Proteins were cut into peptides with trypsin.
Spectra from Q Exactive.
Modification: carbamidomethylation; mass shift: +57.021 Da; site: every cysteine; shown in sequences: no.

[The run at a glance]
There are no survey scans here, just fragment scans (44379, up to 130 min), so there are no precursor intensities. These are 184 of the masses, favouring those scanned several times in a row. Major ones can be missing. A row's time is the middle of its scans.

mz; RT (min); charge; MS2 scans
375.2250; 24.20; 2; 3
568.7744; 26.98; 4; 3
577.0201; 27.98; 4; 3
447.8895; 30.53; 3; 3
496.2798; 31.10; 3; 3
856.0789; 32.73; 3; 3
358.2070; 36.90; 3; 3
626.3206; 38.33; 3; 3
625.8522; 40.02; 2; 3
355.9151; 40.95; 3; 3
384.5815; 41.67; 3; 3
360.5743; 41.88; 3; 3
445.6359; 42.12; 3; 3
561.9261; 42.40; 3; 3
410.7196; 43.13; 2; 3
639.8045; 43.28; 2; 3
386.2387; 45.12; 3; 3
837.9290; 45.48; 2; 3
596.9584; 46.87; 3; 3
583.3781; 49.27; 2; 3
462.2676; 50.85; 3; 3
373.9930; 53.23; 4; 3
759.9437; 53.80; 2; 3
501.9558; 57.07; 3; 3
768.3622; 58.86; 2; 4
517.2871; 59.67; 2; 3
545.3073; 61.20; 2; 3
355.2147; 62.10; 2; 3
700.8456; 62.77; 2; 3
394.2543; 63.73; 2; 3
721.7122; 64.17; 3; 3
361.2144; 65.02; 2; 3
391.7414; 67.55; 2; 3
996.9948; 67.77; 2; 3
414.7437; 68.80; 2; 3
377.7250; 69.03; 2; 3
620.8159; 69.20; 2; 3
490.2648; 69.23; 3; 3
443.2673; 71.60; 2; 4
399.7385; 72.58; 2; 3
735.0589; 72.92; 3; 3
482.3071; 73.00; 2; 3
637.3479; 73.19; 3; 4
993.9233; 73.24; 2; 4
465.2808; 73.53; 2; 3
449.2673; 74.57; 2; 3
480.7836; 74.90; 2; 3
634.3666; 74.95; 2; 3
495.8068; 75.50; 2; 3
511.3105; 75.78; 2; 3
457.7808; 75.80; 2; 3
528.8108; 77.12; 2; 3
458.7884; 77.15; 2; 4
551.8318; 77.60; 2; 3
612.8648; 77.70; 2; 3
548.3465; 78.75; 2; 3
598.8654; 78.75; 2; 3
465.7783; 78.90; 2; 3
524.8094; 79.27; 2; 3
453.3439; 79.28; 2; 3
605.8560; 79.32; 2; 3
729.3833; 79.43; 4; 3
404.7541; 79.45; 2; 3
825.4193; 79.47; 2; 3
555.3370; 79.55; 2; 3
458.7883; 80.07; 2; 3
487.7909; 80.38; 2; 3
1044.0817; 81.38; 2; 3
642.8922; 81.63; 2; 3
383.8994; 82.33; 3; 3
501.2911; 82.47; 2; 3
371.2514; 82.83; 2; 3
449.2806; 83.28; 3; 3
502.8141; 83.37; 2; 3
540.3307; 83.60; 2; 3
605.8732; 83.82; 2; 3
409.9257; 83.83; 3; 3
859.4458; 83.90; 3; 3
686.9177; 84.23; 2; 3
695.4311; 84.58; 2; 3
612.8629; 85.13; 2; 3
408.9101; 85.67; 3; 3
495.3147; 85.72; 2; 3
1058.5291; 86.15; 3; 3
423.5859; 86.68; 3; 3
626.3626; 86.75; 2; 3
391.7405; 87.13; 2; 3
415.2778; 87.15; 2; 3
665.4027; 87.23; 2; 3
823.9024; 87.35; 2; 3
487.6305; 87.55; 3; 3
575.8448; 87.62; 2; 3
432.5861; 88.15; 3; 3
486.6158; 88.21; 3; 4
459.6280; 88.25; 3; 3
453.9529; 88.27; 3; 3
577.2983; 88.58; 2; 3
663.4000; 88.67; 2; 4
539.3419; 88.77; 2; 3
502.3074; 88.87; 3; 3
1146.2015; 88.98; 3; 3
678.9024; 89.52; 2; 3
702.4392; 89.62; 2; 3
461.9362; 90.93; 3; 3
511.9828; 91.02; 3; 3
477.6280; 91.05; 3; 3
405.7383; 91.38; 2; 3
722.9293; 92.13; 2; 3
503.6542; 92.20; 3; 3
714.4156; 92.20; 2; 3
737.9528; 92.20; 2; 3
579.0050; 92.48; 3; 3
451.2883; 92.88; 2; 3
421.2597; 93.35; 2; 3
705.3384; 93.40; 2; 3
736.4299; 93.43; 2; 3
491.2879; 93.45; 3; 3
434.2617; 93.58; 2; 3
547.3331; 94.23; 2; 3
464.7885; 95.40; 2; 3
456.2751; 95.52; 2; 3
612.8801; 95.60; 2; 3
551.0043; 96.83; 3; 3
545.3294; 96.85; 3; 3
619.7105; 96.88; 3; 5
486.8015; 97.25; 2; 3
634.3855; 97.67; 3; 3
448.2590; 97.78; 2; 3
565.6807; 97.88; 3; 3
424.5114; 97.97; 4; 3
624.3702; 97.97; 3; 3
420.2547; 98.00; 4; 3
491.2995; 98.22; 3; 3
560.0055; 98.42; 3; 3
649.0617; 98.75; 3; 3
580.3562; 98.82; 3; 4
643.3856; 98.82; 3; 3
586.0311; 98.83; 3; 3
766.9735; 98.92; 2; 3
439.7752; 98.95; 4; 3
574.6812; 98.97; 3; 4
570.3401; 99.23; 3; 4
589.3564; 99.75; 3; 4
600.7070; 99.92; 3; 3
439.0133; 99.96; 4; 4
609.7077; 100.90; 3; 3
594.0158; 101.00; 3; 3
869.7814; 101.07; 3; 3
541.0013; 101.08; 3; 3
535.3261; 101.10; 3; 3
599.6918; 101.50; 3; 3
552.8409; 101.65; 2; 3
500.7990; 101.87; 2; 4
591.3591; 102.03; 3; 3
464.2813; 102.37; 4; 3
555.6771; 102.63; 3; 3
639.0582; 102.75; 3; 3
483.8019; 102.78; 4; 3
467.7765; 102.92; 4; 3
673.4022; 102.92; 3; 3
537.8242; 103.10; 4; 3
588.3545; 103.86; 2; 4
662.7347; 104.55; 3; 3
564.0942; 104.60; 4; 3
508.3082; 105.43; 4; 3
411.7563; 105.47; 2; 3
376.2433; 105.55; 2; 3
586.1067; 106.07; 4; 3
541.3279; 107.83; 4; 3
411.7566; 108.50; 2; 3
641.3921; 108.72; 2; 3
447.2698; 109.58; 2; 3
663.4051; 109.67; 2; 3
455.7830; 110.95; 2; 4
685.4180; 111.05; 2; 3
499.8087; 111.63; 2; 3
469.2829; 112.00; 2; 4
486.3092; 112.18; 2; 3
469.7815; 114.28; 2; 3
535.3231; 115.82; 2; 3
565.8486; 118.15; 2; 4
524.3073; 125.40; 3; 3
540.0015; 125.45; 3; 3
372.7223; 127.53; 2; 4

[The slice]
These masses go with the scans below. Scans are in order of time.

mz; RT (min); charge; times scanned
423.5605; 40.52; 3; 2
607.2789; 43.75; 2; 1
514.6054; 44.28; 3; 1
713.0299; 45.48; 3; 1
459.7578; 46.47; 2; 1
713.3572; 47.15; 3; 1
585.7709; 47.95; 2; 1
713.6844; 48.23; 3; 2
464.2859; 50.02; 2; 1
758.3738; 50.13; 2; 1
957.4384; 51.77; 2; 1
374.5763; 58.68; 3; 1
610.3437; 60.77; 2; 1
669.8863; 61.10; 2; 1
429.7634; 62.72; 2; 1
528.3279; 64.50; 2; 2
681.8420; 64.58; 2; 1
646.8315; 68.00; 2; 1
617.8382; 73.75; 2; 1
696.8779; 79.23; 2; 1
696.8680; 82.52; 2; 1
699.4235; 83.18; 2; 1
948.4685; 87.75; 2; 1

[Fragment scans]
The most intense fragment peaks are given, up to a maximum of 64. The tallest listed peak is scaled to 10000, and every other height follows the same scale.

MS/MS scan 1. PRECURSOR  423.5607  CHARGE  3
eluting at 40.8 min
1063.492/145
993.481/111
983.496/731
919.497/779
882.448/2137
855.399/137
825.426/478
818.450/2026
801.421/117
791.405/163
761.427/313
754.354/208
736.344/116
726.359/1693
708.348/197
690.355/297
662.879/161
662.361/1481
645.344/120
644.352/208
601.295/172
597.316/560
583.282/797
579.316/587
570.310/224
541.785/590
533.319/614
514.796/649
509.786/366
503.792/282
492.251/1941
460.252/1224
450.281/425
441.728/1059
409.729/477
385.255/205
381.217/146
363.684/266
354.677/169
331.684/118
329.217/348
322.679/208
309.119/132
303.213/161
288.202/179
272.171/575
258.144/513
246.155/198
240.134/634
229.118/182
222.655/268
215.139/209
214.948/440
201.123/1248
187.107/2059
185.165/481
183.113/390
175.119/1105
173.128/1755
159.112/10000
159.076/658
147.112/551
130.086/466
Peptide candidates:
1. MNTTGVDLSISK with an M+3 precursor: tentative, 45%
Peaks accounted for: {"y1-NH3": 130.086, "y1": 147.112, "y6-H2O 2+": 322.679, "y3-H2O": 329.217, "y6 2+": 331.684, "y7 2+": 381.217, "y8 2+": 409.729, "y9 2+": 460.252, "y6-H2O": 644.352, "y6-NH3": 645.344, "y6": 662.361, "y7": 761.427, "y8-NH3": 801.421, "y8": 818.450, "y9": 919.497}

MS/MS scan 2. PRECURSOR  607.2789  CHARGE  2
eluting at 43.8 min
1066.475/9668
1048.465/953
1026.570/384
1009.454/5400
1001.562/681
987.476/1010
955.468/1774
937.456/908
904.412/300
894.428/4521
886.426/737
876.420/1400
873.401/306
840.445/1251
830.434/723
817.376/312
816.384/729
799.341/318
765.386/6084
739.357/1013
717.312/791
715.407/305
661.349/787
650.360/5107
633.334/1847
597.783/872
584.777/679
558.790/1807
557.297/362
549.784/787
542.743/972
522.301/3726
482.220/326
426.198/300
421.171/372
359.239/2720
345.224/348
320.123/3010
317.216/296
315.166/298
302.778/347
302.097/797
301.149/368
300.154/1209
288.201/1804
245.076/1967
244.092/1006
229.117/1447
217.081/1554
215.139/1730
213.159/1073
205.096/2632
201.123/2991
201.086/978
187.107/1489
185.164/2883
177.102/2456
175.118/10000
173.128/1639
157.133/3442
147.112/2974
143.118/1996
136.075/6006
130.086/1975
Peptide candidates:
1. FGDEDQYALR: firm, 99%
Peaks accounted for: {"imm Y": 136.075, "y1": 175.118, "a2": 177.102, "b2": 205.096, "internal DE-CO": 217.081, "internal DQ": 244.092, "internal DE": 245.076, "y2": 288.201, "internal GDE": 302.097, "b3": 320.123, "y3": 359.239, "y4": 522.301, "y5-NH3": 633.334, "y5": 650.360, "y6": 765.386, "y7-H2O": 876.420, "y7": 894.428, "y8": 1009.454, "y9-H2O": 1048.465, "y9": 1066.475}

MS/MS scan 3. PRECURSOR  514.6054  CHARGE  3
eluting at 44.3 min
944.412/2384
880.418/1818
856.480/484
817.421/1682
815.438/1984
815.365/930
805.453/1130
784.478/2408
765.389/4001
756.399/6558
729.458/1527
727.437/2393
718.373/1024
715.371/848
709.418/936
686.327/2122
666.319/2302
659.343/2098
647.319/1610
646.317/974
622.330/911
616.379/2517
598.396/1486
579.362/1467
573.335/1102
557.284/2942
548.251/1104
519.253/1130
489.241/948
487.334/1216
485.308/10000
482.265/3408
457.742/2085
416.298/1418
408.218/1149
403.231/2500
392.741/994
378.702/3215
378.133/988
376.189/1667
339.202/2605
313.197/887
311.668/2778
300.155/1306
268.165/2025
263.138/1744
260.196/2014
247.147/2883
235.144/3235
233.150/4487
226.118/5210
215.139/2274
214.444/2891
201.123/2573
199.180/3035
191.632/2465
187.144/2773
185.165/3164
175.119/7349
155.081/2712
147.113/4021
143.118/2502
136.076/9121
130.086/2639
Peptide candidates:
1. VRGPM(ox)EEELPQLK: firm, 99%
Peaks accounted for: {"y1-NH3": 130.086, "y1": 147.113, "y2": 260.196, "b3": 313.197, "internal LPQ": 339.202, "y4": 485.308, "b5": 557.284, "y5": 598.396, "b6-CH4SO": 622.330, "b6": 686.327, "y6-H2O": 709.418, "y6": 727.437, "b7": 815.365, "y7": 856.480, "b8-CH4SO": 880.418, "b8": 944.412}

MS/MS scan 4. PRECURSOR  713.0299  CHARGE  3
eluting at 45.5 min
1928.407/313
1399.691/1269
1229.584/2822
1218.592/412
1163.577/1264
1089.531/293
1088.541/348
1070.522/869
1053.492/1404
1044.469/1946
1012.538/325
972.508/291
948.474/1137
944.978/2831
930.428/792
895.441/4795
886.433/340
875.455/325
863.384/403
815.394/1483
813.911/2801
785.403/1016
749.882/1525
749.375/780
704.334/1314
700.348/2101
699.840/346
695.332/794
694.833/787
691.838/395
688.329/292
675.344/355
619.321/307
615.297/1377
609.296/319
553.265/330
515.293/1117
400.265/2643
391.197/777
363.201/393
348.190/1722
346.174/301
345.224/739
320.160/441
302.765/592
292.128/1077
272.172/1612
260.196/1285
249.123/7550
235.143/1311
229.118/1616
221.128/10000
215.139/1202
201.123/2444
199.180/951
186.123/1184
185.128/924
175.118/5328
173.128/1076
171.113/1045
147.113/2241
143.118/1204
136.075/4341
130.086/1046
Peptide candidates:
1. TFVYGAVGIGKNDANDDKPR: firm, 99%
Peaks accounted for: {"imm Y": 136.075, "internal AV-CO": 143.118, "internal AV": 171.113, "y1": 175.118, "internal GK": 186.123, "a2": 221.128, "b2": 249.123, "y2": 272.172, "internal YGA": 292.128, "internal VYG": 320.160, "b3": 348.190, "internal VYGA": 391.197, "y3": 400.265, "y4": 515.293, "y11 2+": 615.297, "y13-NH3 2+": 691.838, "y13 2+": 700.348, "y14 2+": 749.882, "y15 2+": 785.403, "y16 2+": 813.911, "y7": 815.394, "y17-H2O 2+": 886.433, "y17 2+": 895.441, "y8": 930.428, "y18 2+": 944.978, "y9": 1044.469, "y11": 1229.584, "y13": 1399.691}

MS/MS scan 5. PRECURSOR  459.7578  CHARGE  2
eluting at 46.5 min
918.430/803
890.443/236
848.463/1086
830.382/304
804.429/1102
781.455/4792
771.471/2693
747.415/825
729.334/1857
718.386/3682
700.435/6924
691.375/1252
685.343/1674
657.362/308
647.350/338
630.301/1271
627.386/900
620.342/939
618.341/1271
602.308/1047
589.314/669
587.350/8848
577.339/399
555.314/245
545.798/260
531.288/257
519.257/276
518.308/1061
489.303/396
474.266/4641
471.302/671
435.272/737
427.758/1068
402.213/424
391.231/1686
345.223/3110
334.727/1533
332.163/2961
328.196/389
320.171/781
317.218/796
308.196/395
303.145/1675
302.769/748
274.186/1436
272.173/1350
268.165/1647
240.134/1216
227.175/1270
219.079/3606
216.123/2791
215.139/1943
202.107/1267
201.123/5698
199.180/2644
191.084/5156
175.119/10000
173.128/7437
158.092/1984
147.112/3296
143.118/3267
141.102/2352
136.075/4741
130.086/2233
Peptide candidates:
1. M(ox)ALLEAVR: firm, 99%
Peaks accounted for: {"y1-NH3": 158.092, "y1": 175.119, "a2": 191.084, "b2": 219.079, "b3-CH4SO": 268.165, "y2": 274.186, "y3-NH3": 328.196, "b3": 332.163, "y3": 345.223, "prec-CH4SO 2+": 427.758, "y4": 474.266, "y5": 587.350, "y6": 700.435, "y7": 771.471}

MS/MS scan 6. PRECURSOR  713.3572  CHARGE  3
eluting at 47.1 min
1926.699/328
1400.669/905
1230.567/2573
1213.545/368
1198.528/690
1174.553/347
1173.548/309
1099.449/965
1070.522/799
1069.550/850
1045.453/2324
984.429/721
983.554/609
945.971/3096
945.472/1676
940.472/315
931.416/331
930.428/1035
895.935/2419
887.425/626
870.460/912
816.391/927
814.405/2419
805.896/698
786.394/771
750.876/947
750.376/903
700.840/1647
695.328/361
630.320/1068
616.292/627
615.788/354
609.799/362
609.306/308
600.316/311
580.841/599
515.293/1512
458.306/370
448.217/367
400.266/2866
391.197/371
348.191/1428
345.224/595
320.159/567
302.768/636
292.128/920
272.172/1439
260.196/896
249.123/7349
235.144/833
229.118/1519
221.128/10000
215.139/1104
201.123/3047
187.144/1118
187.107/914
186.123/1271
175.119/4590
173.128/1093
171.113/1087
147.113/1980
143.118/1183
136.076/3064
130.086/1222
Against scan 4, this peptide measures about 0.98 Da heavier. Recurring here: scan 4's b2, b3, y1, y2, y3 and y4. Shifted by that mass, divided by the ion's charge: scan 4's y7 to 816.391, y8 to 931.416, y9 to 1045.453, y11 to 1230.567, y11 2+ to 615.788.
Peptide candidates:
1. TFVYGAVGIGKNDAN(deam)DDKPR: good, 85%
2. TFVYGAVGIGKN(deam)DANDDKPR: speculative, 15%
The doubt is over which residue is modified.
Fragments explained for the first candidate: {"imm Y": 136.076, "internal AV-CO": 143.118, "internal AV": 171.113, "y1": 175.119, "internal GK": 186.123, "a2": 221.128, "b2": 249.123, "y2": 272.172, "internal YGA": 292.128, "internal VYG": 320.159, "b3": 348.191, "internal VYGA": 391.197, "y3": 400.266, "y4": 515.293, "y11 2+": 615.788, "y5": 630.320, "y13 2+": 700.840, "y14 2+": 750.376, "y14 2+ 13C": 750.876, "y16-NH3 2+": 805.896, "y16 2+": 814.405, "y7": 816.391, "y17-NH3 2+": 887.425, "y17 2+": 895.935, "y8": 931.416, "y18 2+": 945.472, "y18 2+ 13C": 945.971, "y9": 1045.453, "y10": 1173.548, "y10 13C": 1174.553, "y11-NH3": 1213.545, "y11": 1230.567, "y13": 1400.669}

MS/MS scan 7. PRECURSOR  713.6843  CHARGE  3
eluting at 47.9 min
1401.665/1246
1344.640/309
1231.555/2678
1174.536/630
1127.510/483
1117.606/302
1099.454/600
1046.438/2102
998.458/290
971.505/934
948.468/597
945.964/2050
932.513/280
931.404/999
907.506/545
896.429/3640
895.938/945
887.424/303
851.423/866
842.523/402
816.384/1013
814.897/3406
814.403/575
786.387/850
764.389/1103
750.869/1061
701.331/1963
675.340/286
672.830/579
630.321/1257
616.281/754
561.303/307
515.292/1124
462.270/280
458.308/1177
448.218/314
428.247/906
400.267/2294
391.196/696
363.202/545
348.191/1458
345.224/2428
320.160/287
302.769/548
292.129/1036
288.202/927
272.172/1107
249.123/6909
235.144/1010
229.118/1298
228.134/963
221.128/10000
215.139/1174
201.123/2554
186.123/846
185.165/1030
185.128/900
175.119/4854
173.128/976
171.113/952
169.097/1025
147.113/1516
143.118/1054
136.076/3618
Against scan 6, this peptide measures about 0.98 Da heavier. Recurring here: scan 6's b3, y1, y2, y3, y4, y5, y7 and y8. Moved by the same mass, divided by the ion's charge: that scan's y9 to 1046.438, y10 to 1174.536, y11 to 1231.555, y11 2+ to 616.281, y13 to 1401.665.
Peptide candidates:
1. TFVYGAVGIGKN(deam)DAN(deam)DDKPR: firm, 99%
Peaks accounted for: {"imm Y": 136.076, "internal AV-CO": 143.118, "internal AV": 171.113, "y1": 175.119, "internal GK": 186.123, "a2": 221.128, "internal GAV": 228.134, "b2": 249.123, "y2": 272.172, "internal YGA": 292.129, "internal VYG": 320.160, "b3": 348.191, "internal VYGA": 391.196, "y3": 400.267, "y4": 515.292, "y11 2+": 616.281, "y5": 630.321, "y12 2+": 672.830, "y13 2+": 701.331, "y14 2+": 750.869, "y15 2+": 786.387, "y16 2+": 814.897, "y7": 816.384, "y17-H2O 2+": 887.424, "y17 2+": 896.429, "y8": 931.404, "y18 2+": 945.964, "y9": 1046.438, "y10": 1174.536, "y11": 1231.555, "y12": 1344.640, "y13": 1401.665}

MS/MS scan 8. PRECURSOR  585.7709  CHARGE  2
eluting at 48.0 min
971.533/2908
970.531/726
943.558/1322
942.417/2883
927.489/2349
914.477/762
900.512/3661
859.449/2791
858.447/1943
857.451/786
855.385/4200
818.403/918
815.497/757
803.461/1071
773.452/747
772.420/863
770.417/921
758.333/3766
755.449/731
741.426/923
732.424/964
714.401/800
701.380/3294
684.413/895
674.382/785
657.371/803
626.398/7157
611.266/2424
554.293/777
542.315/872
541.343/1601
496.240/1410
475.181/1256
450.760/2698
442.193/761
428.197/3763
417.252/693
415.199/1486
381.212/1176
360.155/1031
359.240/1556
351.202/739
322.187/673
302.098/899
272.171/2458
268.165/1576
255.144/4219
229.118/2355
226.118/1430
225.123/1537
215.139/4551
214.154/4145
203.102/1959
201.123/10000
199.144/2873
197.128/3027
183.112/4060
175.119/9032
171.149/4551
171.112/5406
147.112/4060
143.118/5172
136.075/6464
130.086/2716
Peptide candidates:
1. EVSPFN(deam)DYAK: firm, 99%
Peaks accounted for: {"y1-NH3": 130.086, "imm Y": 136.075, "y1": 147.112, "a2": 201.123, "b2": 229.118, "internal PFN(deam)": 360.155, "y3": 381.212, "y7 2+": 428.197, "internal PFN(deam)D": 475.181, "y4": 496.240, "y5": 611.266, "y6": 758.333, "y7": 855.385, "y8": 942.417}

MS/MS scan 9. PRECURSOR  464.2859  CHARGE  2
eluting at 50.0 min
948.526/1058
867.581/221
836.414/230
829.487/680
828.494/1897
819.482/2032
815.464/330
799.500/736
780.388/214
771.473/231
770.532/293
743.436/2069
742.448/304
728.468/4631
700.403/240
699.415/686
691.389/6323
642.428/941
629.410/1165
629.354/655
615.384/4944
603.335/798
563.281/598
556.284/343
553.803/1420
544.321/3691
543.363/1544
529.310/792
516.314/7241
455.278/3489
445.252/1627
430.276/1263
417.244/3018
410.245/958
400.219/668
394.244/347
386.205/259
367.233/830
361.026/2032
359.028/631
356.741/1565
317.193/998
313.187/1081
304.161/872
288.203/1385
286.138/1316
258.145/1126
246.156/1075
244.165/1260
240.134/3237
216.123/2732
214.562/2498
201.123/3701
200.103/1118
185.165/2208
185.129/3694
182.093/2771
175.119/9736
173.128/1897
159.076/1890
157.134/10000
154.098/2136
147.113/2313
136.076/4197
Peptide candidates:
1. VGQ(deam)IVLAAR: good, 95%
Peaks accounted for: {"y1": 175.119, "y2": 246.156, "a3": 258.145, "b3": 286.138, "y3": 317.193, "y4": 430.276, "prec-H2O 2+": 455.278, "y6": 642.428, "y7": 771.473, "y8": 828.494}
Further peaks fit a co-eluting peptide: QALVVLER/2 at m/z 464.28, with b2 200.103, y2 304.161, b3 313.187, y3 417.244, y4 516.314, y5 615.384, y6 728.468, y7 799.500

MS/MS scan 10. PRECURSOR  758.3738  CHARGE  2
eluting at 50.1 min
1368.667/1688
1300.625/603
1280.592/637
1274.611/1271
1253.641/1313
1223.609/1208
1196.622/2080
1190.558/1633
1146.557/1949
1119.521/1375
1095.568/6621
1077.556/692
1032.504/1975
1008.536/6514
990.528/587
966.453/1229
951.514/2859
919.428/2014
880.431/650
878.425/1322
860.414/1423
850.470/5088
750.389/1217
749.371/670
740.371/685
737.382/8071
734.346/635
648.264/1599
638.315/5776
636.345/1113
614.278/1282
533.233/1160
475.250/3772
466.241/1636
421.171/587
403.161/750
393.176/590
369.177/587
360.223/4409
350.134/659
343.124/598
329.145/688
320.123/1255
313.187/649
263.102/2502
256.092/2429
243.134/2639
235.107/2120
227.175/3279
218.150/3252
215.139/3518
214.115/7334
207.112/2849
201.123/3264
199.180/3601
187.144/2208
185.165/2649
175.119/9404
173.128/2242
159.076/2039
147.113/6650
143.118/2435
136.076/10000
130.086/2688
Peptide candidates:
1. FDGTSGTIVYDAAAK: firm, 99%
Peaks accounted for: {"y1-NH3": 130.086, "imm Y": 136.076, "y1": 147.113, "internal GT": 159.076, "internal TI-CO": 187.144, "y2-NH3": 201.123, "internal TI": 215.139, "y2": 218.150, "a2": 235.107, "b2": 263.102, "b3": 320.123, "internal DAAA": 329.145, "internal YDA": 350.134, "y4": 360.223, "a4": 393.176, "b4-H2O": 403.161, "b4": 421.171, "y5": 475.250, "y6": 638.315, "b7-H2O": 648.264, "y7": 737.382, "prec-H2O 2+": 749.371, "y8": 850.470, "b9-H2O": 860.414, "b9": 878.425, "y9": 951.514, "y10-H2O": 990.528, "y10": 1008.536, "y11-H2O": 1077.556, "y11": 1095.568, "y12": 1196.622, "y13": 1253.641, "y14": 1368.667}

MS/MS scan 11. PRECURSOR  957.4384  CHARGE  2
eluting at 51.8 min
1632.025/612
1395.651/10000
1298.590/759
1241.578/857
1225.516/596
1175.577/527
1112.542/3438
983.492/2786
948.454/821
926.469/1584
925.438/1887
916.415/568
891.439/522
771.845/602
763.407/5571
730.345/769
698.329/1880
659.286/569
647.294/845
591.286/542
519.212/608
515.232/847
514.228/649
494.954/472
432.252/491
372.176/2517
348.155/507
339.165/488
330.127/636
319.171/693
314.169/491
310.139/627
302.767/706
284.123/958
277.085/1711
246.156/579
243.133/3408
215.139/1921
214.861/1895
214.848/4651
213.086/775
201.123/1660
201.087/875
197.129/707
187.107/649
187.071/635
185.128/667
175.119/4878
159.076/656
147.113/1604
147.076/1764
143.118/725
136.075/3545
Peptide candidates: unidentified

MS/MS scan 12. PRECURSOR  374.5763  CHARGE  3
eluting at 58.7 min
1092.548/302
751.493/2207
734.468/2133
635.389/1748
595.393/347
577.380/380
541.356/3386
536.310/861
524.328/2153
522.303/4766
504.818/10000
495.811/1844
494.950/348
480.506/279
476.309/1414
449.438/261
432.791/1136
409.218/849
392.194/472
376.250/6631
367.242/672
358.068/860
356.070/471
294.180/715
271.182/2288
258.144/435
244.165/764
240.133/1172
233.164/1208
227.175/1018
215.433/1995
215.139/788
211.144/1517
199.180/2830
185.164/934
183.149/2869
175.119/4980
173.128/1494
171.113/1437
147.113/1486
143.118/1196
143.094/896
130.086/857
Peptide candidates:
1. LGSLPLPLRR: firm, 99%
Peaks accounted for: {"a2": 143.118, "b2": 171.113, "y1": 175.119, "internal LP-CO": 183.149, "internal LP": 211.144, "b3-H2O": 240.133, "b3": 258.144, "y4 2+": 271.182, "internal PLR": 367.242, "y6 2+": 376.250, "y7 2+": 432.791, "y8 2+": 476.309, "y9-H2O 2+": 495.811, "y9 2+": 504.818, "y4-NH3": 524.328, "y4": 541.356, "internal PLPLR": 577.380, "y6-NH3": 734.468, "y6": 751.493}

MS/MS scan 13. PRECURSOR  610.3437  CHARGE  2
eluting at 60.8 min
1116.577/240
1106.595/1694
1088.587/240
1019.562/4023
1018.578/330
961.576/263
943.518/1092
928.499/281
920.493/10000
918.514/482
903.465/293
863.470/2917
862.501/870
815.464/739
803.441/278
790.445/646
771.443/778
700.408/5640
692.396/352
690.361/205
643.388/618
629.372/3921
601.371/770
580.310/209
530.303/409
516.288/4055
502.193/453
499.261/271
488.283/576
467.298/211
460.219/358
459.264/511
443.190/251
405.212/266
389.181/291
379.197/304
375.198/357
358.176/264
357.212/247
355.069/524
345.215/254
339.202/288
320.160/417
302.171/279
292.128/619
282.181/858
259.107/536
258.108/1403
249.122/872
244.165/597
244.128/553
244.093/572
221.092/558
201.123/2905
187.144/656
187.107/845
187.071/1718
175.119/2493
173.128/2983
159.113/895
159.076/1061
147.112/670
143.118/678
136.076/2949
Peptide candidates:
1. LSVGYALGNGLR: firm, 99%
Peaks accounted for: {"imm Y": 136.076, "internal SV-CO": 159.113, "a2": 173.128, "y1": 175.119, "internal SV": 187.107, "b2": 201.123, "internal GY": 221.092, "internal SVG": 244.128, "b3-H2O": 282.181, "internal GYA": 292.128, "internal VGY": 320.160, "b4-H2O": 339.202, "b4": 357.212, "internal GYAL": 405.212, "y4": 459.264, "y5-NH3": 499.261, "y5": 516.288, "y6": 629.372, "y7": 700.408, "y8": 863.470, "y9-NH3": 903.465, "y9": 920.493, "y10": 1019.562, "y11-H2O": 1088.587, "y11": 1106.595}

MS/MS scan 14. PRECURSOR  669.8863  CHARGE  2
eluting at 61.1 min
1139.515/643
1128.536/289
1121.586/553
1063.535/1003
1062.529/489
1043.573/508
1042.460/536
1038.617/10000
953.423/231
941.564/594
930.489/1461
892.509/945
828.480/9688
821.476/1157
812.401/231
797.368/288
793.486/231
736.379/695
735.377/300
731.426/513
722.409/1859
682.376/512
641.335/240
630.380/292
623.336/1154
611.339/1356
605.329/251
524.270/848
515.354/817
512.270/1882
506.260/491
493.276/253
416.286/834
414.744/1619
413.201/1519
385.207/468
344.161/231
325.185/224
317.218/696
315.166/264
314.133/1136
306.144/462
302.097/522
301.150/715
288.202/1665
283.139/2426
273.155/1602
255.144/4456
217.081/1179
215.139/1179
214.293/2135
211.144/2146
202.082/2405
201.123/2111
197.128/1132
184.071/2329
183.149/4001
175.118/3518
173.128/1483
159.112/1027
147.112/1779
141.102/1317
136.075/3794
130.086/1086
Peptide candidates:
1. GGSVPLPTDVVVAK: firm, 99%
Peaks accounted for: {"y1-NH3": 130.086, "y1": 147.112, "internal PL-CO": 183.149, "b3-H2O": 184.071, "internal VP": 197.128, "y2-NH3": 201.123, "b3": 202.082, "internal PL": 211.144, "internal TD": 217.081, "a4": 273.155, "b4-H2O": 283.139, "b4": 301.150, "internal PTD": 314.133, "y3": 317.218, "internal PTDV": 413.201, "y8 2+": 414.744, "y4": 416.286, "b6-H2O": 493.276, "internal PTDVV": 512.270, "y5": 515.354, "internal PLPTD": 524.270, "internal PTDVVV": 611.339, "internal PLPTDV": 623.336, "y6": 630.380, "y7": 731.426, "y8": 828.480, "y9": 941.564, "y10": 1038.617}

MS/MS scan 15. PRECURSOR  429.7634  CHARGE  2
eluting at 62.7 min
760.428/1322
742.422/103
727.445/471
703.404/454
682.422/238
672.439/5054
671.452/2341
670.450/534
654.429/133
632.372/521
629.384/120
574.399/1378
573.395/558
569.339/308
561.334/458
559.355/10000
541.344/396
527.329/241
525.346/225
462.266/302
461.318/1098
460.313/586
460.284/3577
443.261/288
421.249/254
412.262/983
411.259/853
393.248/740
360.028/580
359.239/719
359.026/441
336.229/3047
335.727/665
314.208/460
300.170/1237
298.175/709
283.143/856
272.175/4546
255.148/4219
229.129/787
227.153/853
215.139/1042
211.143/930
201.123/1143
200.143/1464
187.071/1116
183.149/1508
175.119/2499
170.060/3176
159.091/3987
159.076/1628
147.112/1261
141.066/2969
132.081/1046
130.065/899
Peptide candidates:
1. WLVTIAR: good, 95%
Peaks accounted for: {"imm W": 159.091, "y1": 175.119, "internal VT": 201.123, "internal TI": 215.139, "y2-NH3": 229.129, "a2": 272.175, "b2": 300.170, "internal LVT": 314.208, "y3": 359.239, "prec-NH3 2+": 421.249, "y4-NH3": 443.261, "y4": 460.284, "y5-H2O": 541.344, "y5": 559.355, "y6-H2O": 654.429, "y6": 672.439}

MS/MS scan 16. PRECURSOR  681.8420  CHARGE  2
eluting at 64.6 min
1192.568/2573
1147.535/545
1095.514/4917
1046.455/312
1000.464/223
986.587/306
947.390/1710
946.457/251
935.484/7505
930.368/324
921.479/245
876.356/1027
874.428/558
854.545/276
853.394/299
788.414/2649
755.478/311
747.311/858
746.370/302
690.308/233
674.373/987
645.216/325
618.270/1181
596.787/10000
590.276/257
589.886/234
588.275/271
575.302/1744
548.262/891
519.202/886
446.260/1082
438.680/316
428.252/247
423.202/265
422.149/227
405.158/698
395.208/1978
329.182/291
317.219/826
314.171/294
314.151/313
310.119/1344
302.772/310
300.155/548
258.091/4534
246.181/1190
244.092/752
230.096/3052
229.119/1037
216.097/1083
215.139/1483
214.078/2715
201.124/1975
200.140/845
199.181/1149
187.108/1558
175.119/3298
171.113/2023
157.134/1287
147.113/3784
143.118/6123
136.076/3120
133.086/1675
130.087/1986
Peptide candidates:
1. GIPCFNVEEAVK: firm, 99%
Peaks accounted for: {"y1-NH3": 130.087, "a2": 143.118, "y1": 147.113, "b2": 171.113, "internal VE-CO": 201.124, "internal VE": 229.119, "internal PC-CO": 230.096, "y2": 246.181, "internal PC": 258.091, "internal EAV": 300.155, "y3": 317.219, "internal PCF": 405.158, "internal CFN": 422.149, "y4-H2O": 428.252, "y4": 446.260, "internal PCFN": 519.202, "y9 2+": 548.262, "y5": 575.302, "y10-NH3 2+": 588.275, "y10 2+": 596.787, "internal PCFNV": 618.270, "y6": 674.373, "internal PCFNVE": 747.311, "y7": 788.414, "y8": 935.484, "b9": 1046.455, "y9": 1095.514, "y10": 1192.568}

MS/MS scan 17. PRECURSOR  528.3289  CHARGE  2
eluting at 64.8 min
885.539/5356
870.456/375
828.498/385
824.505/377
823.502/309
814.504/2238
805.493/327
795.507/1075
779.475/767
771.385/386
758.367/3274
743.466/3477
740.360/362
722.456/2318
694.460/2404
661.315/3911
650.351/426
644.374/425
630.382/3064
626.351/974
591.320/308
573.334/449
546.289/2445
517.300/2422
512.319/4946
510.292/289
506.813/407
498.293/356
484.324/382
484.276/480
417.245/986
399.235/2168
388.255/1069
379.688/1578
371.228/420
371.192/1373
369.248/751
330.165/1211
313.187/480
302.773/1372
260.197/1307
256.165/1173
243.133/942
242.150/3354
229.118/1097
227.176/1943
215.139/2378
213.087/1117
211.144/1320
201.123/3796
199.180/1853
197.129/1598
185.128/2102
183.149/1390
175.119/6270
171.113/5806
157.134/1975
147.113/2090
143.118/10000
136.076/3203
Peptide candidates:
1. AVAALIEQLK: firm, 99%
Peaks accounted for: {"a2": 143.118, "y1": 147.113, "b2": 171.113, "b3": 242.150, "internal AAL": 256.165, "y2": 260.197, "b4": 313.187, "internal AALI": 369.248, "internal IEQ": 371.192, "y3-NH3": 371.228, "y3": 388.255, "internal LIEQ": 484.276, "y4": 517.300, "y5": 630.382, "y6": 743.466, "y7": 814.504, "y8": 885.539}

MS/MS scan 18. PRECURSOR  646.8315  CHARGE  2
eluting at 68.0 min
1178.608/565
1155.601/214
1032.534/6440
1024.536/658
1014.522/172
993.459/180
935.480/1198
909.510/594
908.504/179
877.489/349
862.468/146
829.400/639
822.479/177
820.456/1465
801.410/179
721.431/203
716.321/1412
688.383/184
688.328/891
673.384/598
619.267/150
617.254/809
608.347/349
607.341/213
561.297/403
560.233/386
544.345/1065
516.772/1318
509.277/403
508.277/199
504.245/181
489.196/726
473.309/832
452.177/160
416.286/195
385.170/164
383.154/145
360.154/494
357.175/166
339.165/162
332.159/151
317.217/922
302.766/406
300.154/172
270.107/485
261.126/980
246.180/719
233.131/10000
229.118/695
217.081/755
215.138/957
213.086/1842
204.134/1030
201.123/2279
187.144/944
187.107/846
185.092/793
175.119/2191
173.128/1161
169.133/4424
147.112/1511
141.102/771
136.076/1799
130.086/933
Peptide candidates:
1. M(ox)LPDFEAGVLGK: firm, 99%
Peaks accounted for: {"y1-NH3": 130.086, "y1": 147.112, "internal PD-CO": 185.092, "y2-NH3": 187.107, "y2": 204.134, "internal PD": 213.086, "a2": 233.131, "b2": 261.126, "y3": 317.217, "internal EAGV": 357.175, "internal PDF": 360.154, "y4": 416.286, "y5": 473.309, "internal PDFE": 489.196, "y10 2+": 516.772, "y6": 544.345, "internal PDFEA": 560.233, "internal PDFEAG": 617.254, "y7": 673.384, "y8": 820.456, "y9": 935.480, "y10-H2O": 1014.522, "y10": 1032.534}

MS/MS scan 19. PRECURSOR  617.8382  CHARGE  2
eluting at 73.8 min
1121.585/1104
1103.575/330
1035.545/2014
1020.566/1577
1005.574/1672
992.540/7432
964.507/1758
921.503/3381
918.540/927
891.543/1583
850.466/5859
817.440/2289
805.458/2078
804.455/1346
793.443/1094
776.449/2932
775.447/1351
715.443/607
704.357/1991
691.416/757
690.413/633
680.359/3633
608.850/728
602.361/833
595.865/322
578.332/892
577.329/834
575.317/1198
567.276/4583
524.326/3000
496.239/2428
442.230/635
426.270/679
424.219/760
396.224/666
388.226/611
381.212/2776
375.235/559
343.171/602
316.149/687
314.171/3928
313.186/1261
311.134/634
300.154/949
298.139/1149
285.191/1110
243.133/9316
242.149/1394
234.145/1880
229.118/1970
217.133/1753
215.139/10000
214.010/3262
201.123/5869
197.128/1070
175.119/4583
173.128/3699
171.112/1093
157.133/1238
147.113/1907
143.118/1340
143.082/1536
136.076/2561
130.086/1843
Peptide candidates:
1. LEAAGLIADFSK: firm, 99%
Peaks accounted for: {"y1-NH3": 130.086, "internal AA": 143.082, "internal GL-CO": 143.118, "y1": 147.113, "internal GL": 171.112, "a2": 215.139, "y2": 234.145, "internal AGL": 242.149, "b2": 243.133, "internal IAD": 300.154, "internal AAGL": 313.186, "b3": 314.171, "y3": 381.212, "b5-H2O": 424.219, "b5": 442.230, "y4": 496.239, "y5": 567.276, "y6": 680.359, "y7": 793.443, "y8": 850.466, "y9": 921.503, "y10": 992.540, "y11-H2O": 1103.575, "y11": 1121.585}

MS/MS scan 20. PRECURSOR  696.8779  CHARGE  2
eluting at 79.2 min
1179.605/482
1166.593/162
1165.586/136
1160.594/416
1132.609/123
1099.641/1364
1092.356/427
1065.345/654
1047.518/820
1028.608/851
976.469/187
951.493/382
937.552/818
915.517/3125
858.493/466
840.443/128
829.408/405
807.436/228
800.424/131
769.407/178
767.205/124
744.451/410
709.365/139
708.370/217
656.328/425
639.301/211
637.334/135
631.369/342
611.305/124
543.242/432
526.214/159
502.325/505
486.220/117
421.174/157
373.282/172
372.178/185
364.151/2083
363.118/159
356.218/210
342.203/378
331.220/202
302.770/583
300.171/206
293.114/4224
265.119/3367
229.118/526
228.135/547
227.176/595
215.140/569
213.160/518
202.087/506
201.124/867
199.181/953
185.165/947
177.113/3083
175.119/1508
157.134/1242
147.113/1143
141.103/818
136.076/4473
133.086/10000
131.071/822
Peptide candidates:
1. YEAIGNLEEILK with an M+1 precursor: firm, 99%
Peaks accounted for: {"imm Y": 136.076, "y1": 147.113, "internal IL-CO": 199.181, "internal IL": 227.176, "internal NL": 228.135, "a2": 265.119, "b2": 293.114, "internal EIL": 356.218, "b3": 364.151, "internal LEE": 372.178, "y3": 373.282, "internal NLEE": 486.220, "y4": 502.325, "y5": 631.369, "y6": 744.451, "y7": 858.493, "y8": 915.517, "y9": 1028.608, "y10": 1099.641}

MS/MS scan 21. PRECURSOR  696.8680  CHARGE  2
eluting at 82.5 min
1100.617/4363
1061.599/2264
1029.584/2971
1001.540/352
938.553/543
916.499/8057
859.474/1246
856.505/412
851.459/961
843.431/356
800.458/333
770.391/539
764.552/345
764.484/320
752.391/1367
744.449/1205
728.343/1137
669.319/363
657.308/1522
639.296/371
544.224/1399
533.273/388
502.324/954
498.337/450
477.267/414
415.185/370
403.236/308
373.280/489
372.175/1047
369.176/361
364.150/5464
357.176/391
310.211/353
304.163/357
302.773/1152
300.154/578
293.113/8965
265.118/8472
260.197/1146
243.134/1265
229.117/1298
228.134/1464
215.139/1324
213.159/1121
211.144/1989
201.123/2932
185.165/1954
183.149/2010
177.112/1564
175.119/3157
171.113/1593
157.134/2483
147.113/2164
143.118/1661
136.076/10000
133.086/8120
Peptide candidates:
1. YEAIGN(deam)LEEILK: firm, 99%
Peaks accounted for: {"imm Y": 136.076, "internal IG-CO": 143.118, "y1": 147.113, "internal IG": 171.113, "internal N(deam)L-CO": 201.123, "internal LE-CO": 215.139, "internal N(deam)L": 229.117, "internal LE": 243.134, "y2": 260.197, "a2": 265.118, "b2": 293.113, "internal AIGN(deam)": 357.176, "b3": 364.150, "internal LEE": 372.175, "y3": 373.280, "internal GN(deam)LE": 415.185, "y4": 502.324, "y6": 744.449, "y7": 859.474, "y8": 916.499, "y9": 1029.584, "y10": 1100.617}

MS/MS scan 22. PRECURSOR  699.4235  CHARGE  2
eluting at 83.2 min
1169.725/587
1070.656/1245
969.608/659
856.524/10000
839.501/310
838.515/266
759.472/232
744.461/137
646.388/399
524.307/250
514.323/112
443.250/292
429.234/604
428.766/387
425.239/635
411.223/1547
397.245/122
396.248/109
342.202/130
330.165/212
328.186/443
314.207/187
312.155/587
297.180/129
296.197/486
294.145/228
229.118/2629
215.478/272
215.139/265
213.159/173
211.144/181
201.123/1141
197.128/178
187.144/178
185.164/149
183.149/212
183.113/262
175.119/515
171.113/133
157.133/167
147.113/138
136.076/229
Peptide candidates:
1. VEVTIPLGSITLR: firm, 99%
Peaks accounted for: {"internal LG": 171.113, "y1": 175.119, "internal IP-CO": 183.149, "internal TI-CO": 187.144, "internal TI-H2O": 197.128, "a2": 201.123, "internal IP": 211.144, "internal TI": 215.139, "b2": 229.118, "internal VTI-H2O": 296.197, "internal EVT-H2O": 312.155, "internal VTI": 314.207, "b3": 328.186, "internal EVT": 330.165, "b4-H2O": 411.223, "y8 2+": 428.766, "b4": 429.234, "internal EVTI": 443.250, "b5-H2O": 524.307, "y6": 646.388, "y7": 759.472, "y8-H2O": 838.515, "y8-NH3": 839.501, "y8": 856.524, "y9": 969.608, "y10": 1070.656, "y11": 1169.725}

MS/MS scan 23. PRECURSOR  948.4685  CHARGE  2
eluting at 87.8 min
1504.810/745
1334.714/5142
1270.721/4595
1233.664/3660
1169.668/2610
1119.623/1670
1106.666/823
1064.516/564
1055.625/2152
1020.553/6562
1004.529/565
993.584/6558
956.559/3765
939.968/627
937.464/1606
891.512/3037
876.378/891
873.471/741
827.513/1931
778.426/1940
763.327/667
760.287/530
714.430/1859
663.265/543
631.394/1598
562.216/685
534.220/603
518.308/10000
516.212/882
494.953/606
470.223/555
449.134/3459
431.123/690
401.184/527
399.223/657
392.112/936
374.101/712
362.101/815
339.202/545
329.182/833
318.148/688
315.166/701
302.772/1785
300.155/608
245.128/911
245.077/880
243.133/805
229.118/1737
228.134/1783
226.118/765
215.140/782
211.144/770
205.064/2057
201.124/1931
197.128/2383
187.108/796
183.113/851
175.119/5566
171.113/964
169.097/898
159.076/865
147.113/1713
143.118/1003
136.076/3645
Peptide candidates:
1. DEM(ox)GLTNVEIM(ox)IPFVR: firm, 99%
Peaks accounted for: {"internal GL-CO": 143.118, "internal GL": 171.113, "y1": 175.119, "internal LT-H2O": 197.128, "internal VE-CO": 201.124, "internal M(ox)G": 205.064, "internal IP": 211.144, "internal LT": 215.140, "internal VE": 229.118, "internal EI": 243.133, "b2": 245.077, "internal PF": 245.128, "internal TNV": 315.166, "internal M(ox)GL": 318.148, "internal LTN": 329.182, "b3-H2O": 374.101, "b3": 392.112, "b4-H2O": 431.123, "b4": 449.134, "y4": 518.308, "a5": 534.220, "b5": 562.216, "y5": 631.394, "b6": 663.265, "y6-CH4SO": 714.430, "b7-NH3": 760.287, "y6": 778.426, "y7-CH4SO": 827.513, "b8": 876.378, "y7": 891.512, "y8-CH4SO": 956.559, "y8": 1020.553, "y9-CH4SO": 1055.625, "y9": 1119.623, "y10-CH4SO": 1169.668, "y10": 1233.664, "y11-CH4SO": 1270.721, "y11": 1334.714, "y13": 1504.810}

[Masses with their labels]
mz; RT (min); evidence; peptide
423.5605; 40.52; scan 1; MNTTGVDLSISK with an M+3 precursor (only a guess)
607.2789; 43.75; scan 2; FGDEDQYALR
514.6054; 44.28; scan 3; VRGPM(ox)EEELPQLK
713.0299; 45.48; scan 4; TFVYGAVGIGKNDANDDKPR
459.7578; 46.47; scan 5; M(ox)ALLEAVR
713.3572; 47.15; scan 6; TFVYGAVGIGKNDAN(deam)DDKPR (site uncertain)
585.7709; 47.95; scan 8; EVSPFN(deam)DYAK
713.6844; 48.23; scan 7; TFVYGAVGIGKN(deam)DAN(deam)DDKPR
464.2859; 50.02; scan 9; VGQ(deam)IVLAAR
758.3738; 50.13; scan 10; FDGTSGTIVYDAAAK
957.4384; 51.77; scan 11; unlabelled
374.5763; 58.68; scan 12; LGSLPLPLRR
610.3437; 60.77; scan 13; LSVGYALGNGLR
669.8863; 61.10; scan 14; GGSVPLPTDVVVAK
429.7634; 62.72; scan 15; WLVTIAR
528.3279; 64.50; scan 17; AVAALIEQLK
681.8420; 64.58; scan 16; GIPCFNVEEAVK
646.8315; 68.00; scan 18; M(ox)LPDFEAGVLGK
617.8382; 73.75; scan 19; LEAAGLIADFSK
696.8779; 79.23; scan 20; YEAIGNLEEILK with an M+1 precursor
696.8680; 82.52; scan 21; YEAIGN(deam)LEEILK
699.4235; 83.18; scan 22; VEVTIPLGSITLR
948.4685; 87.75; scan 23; DEM(ox)GLTNVEIM(ox)IPFVR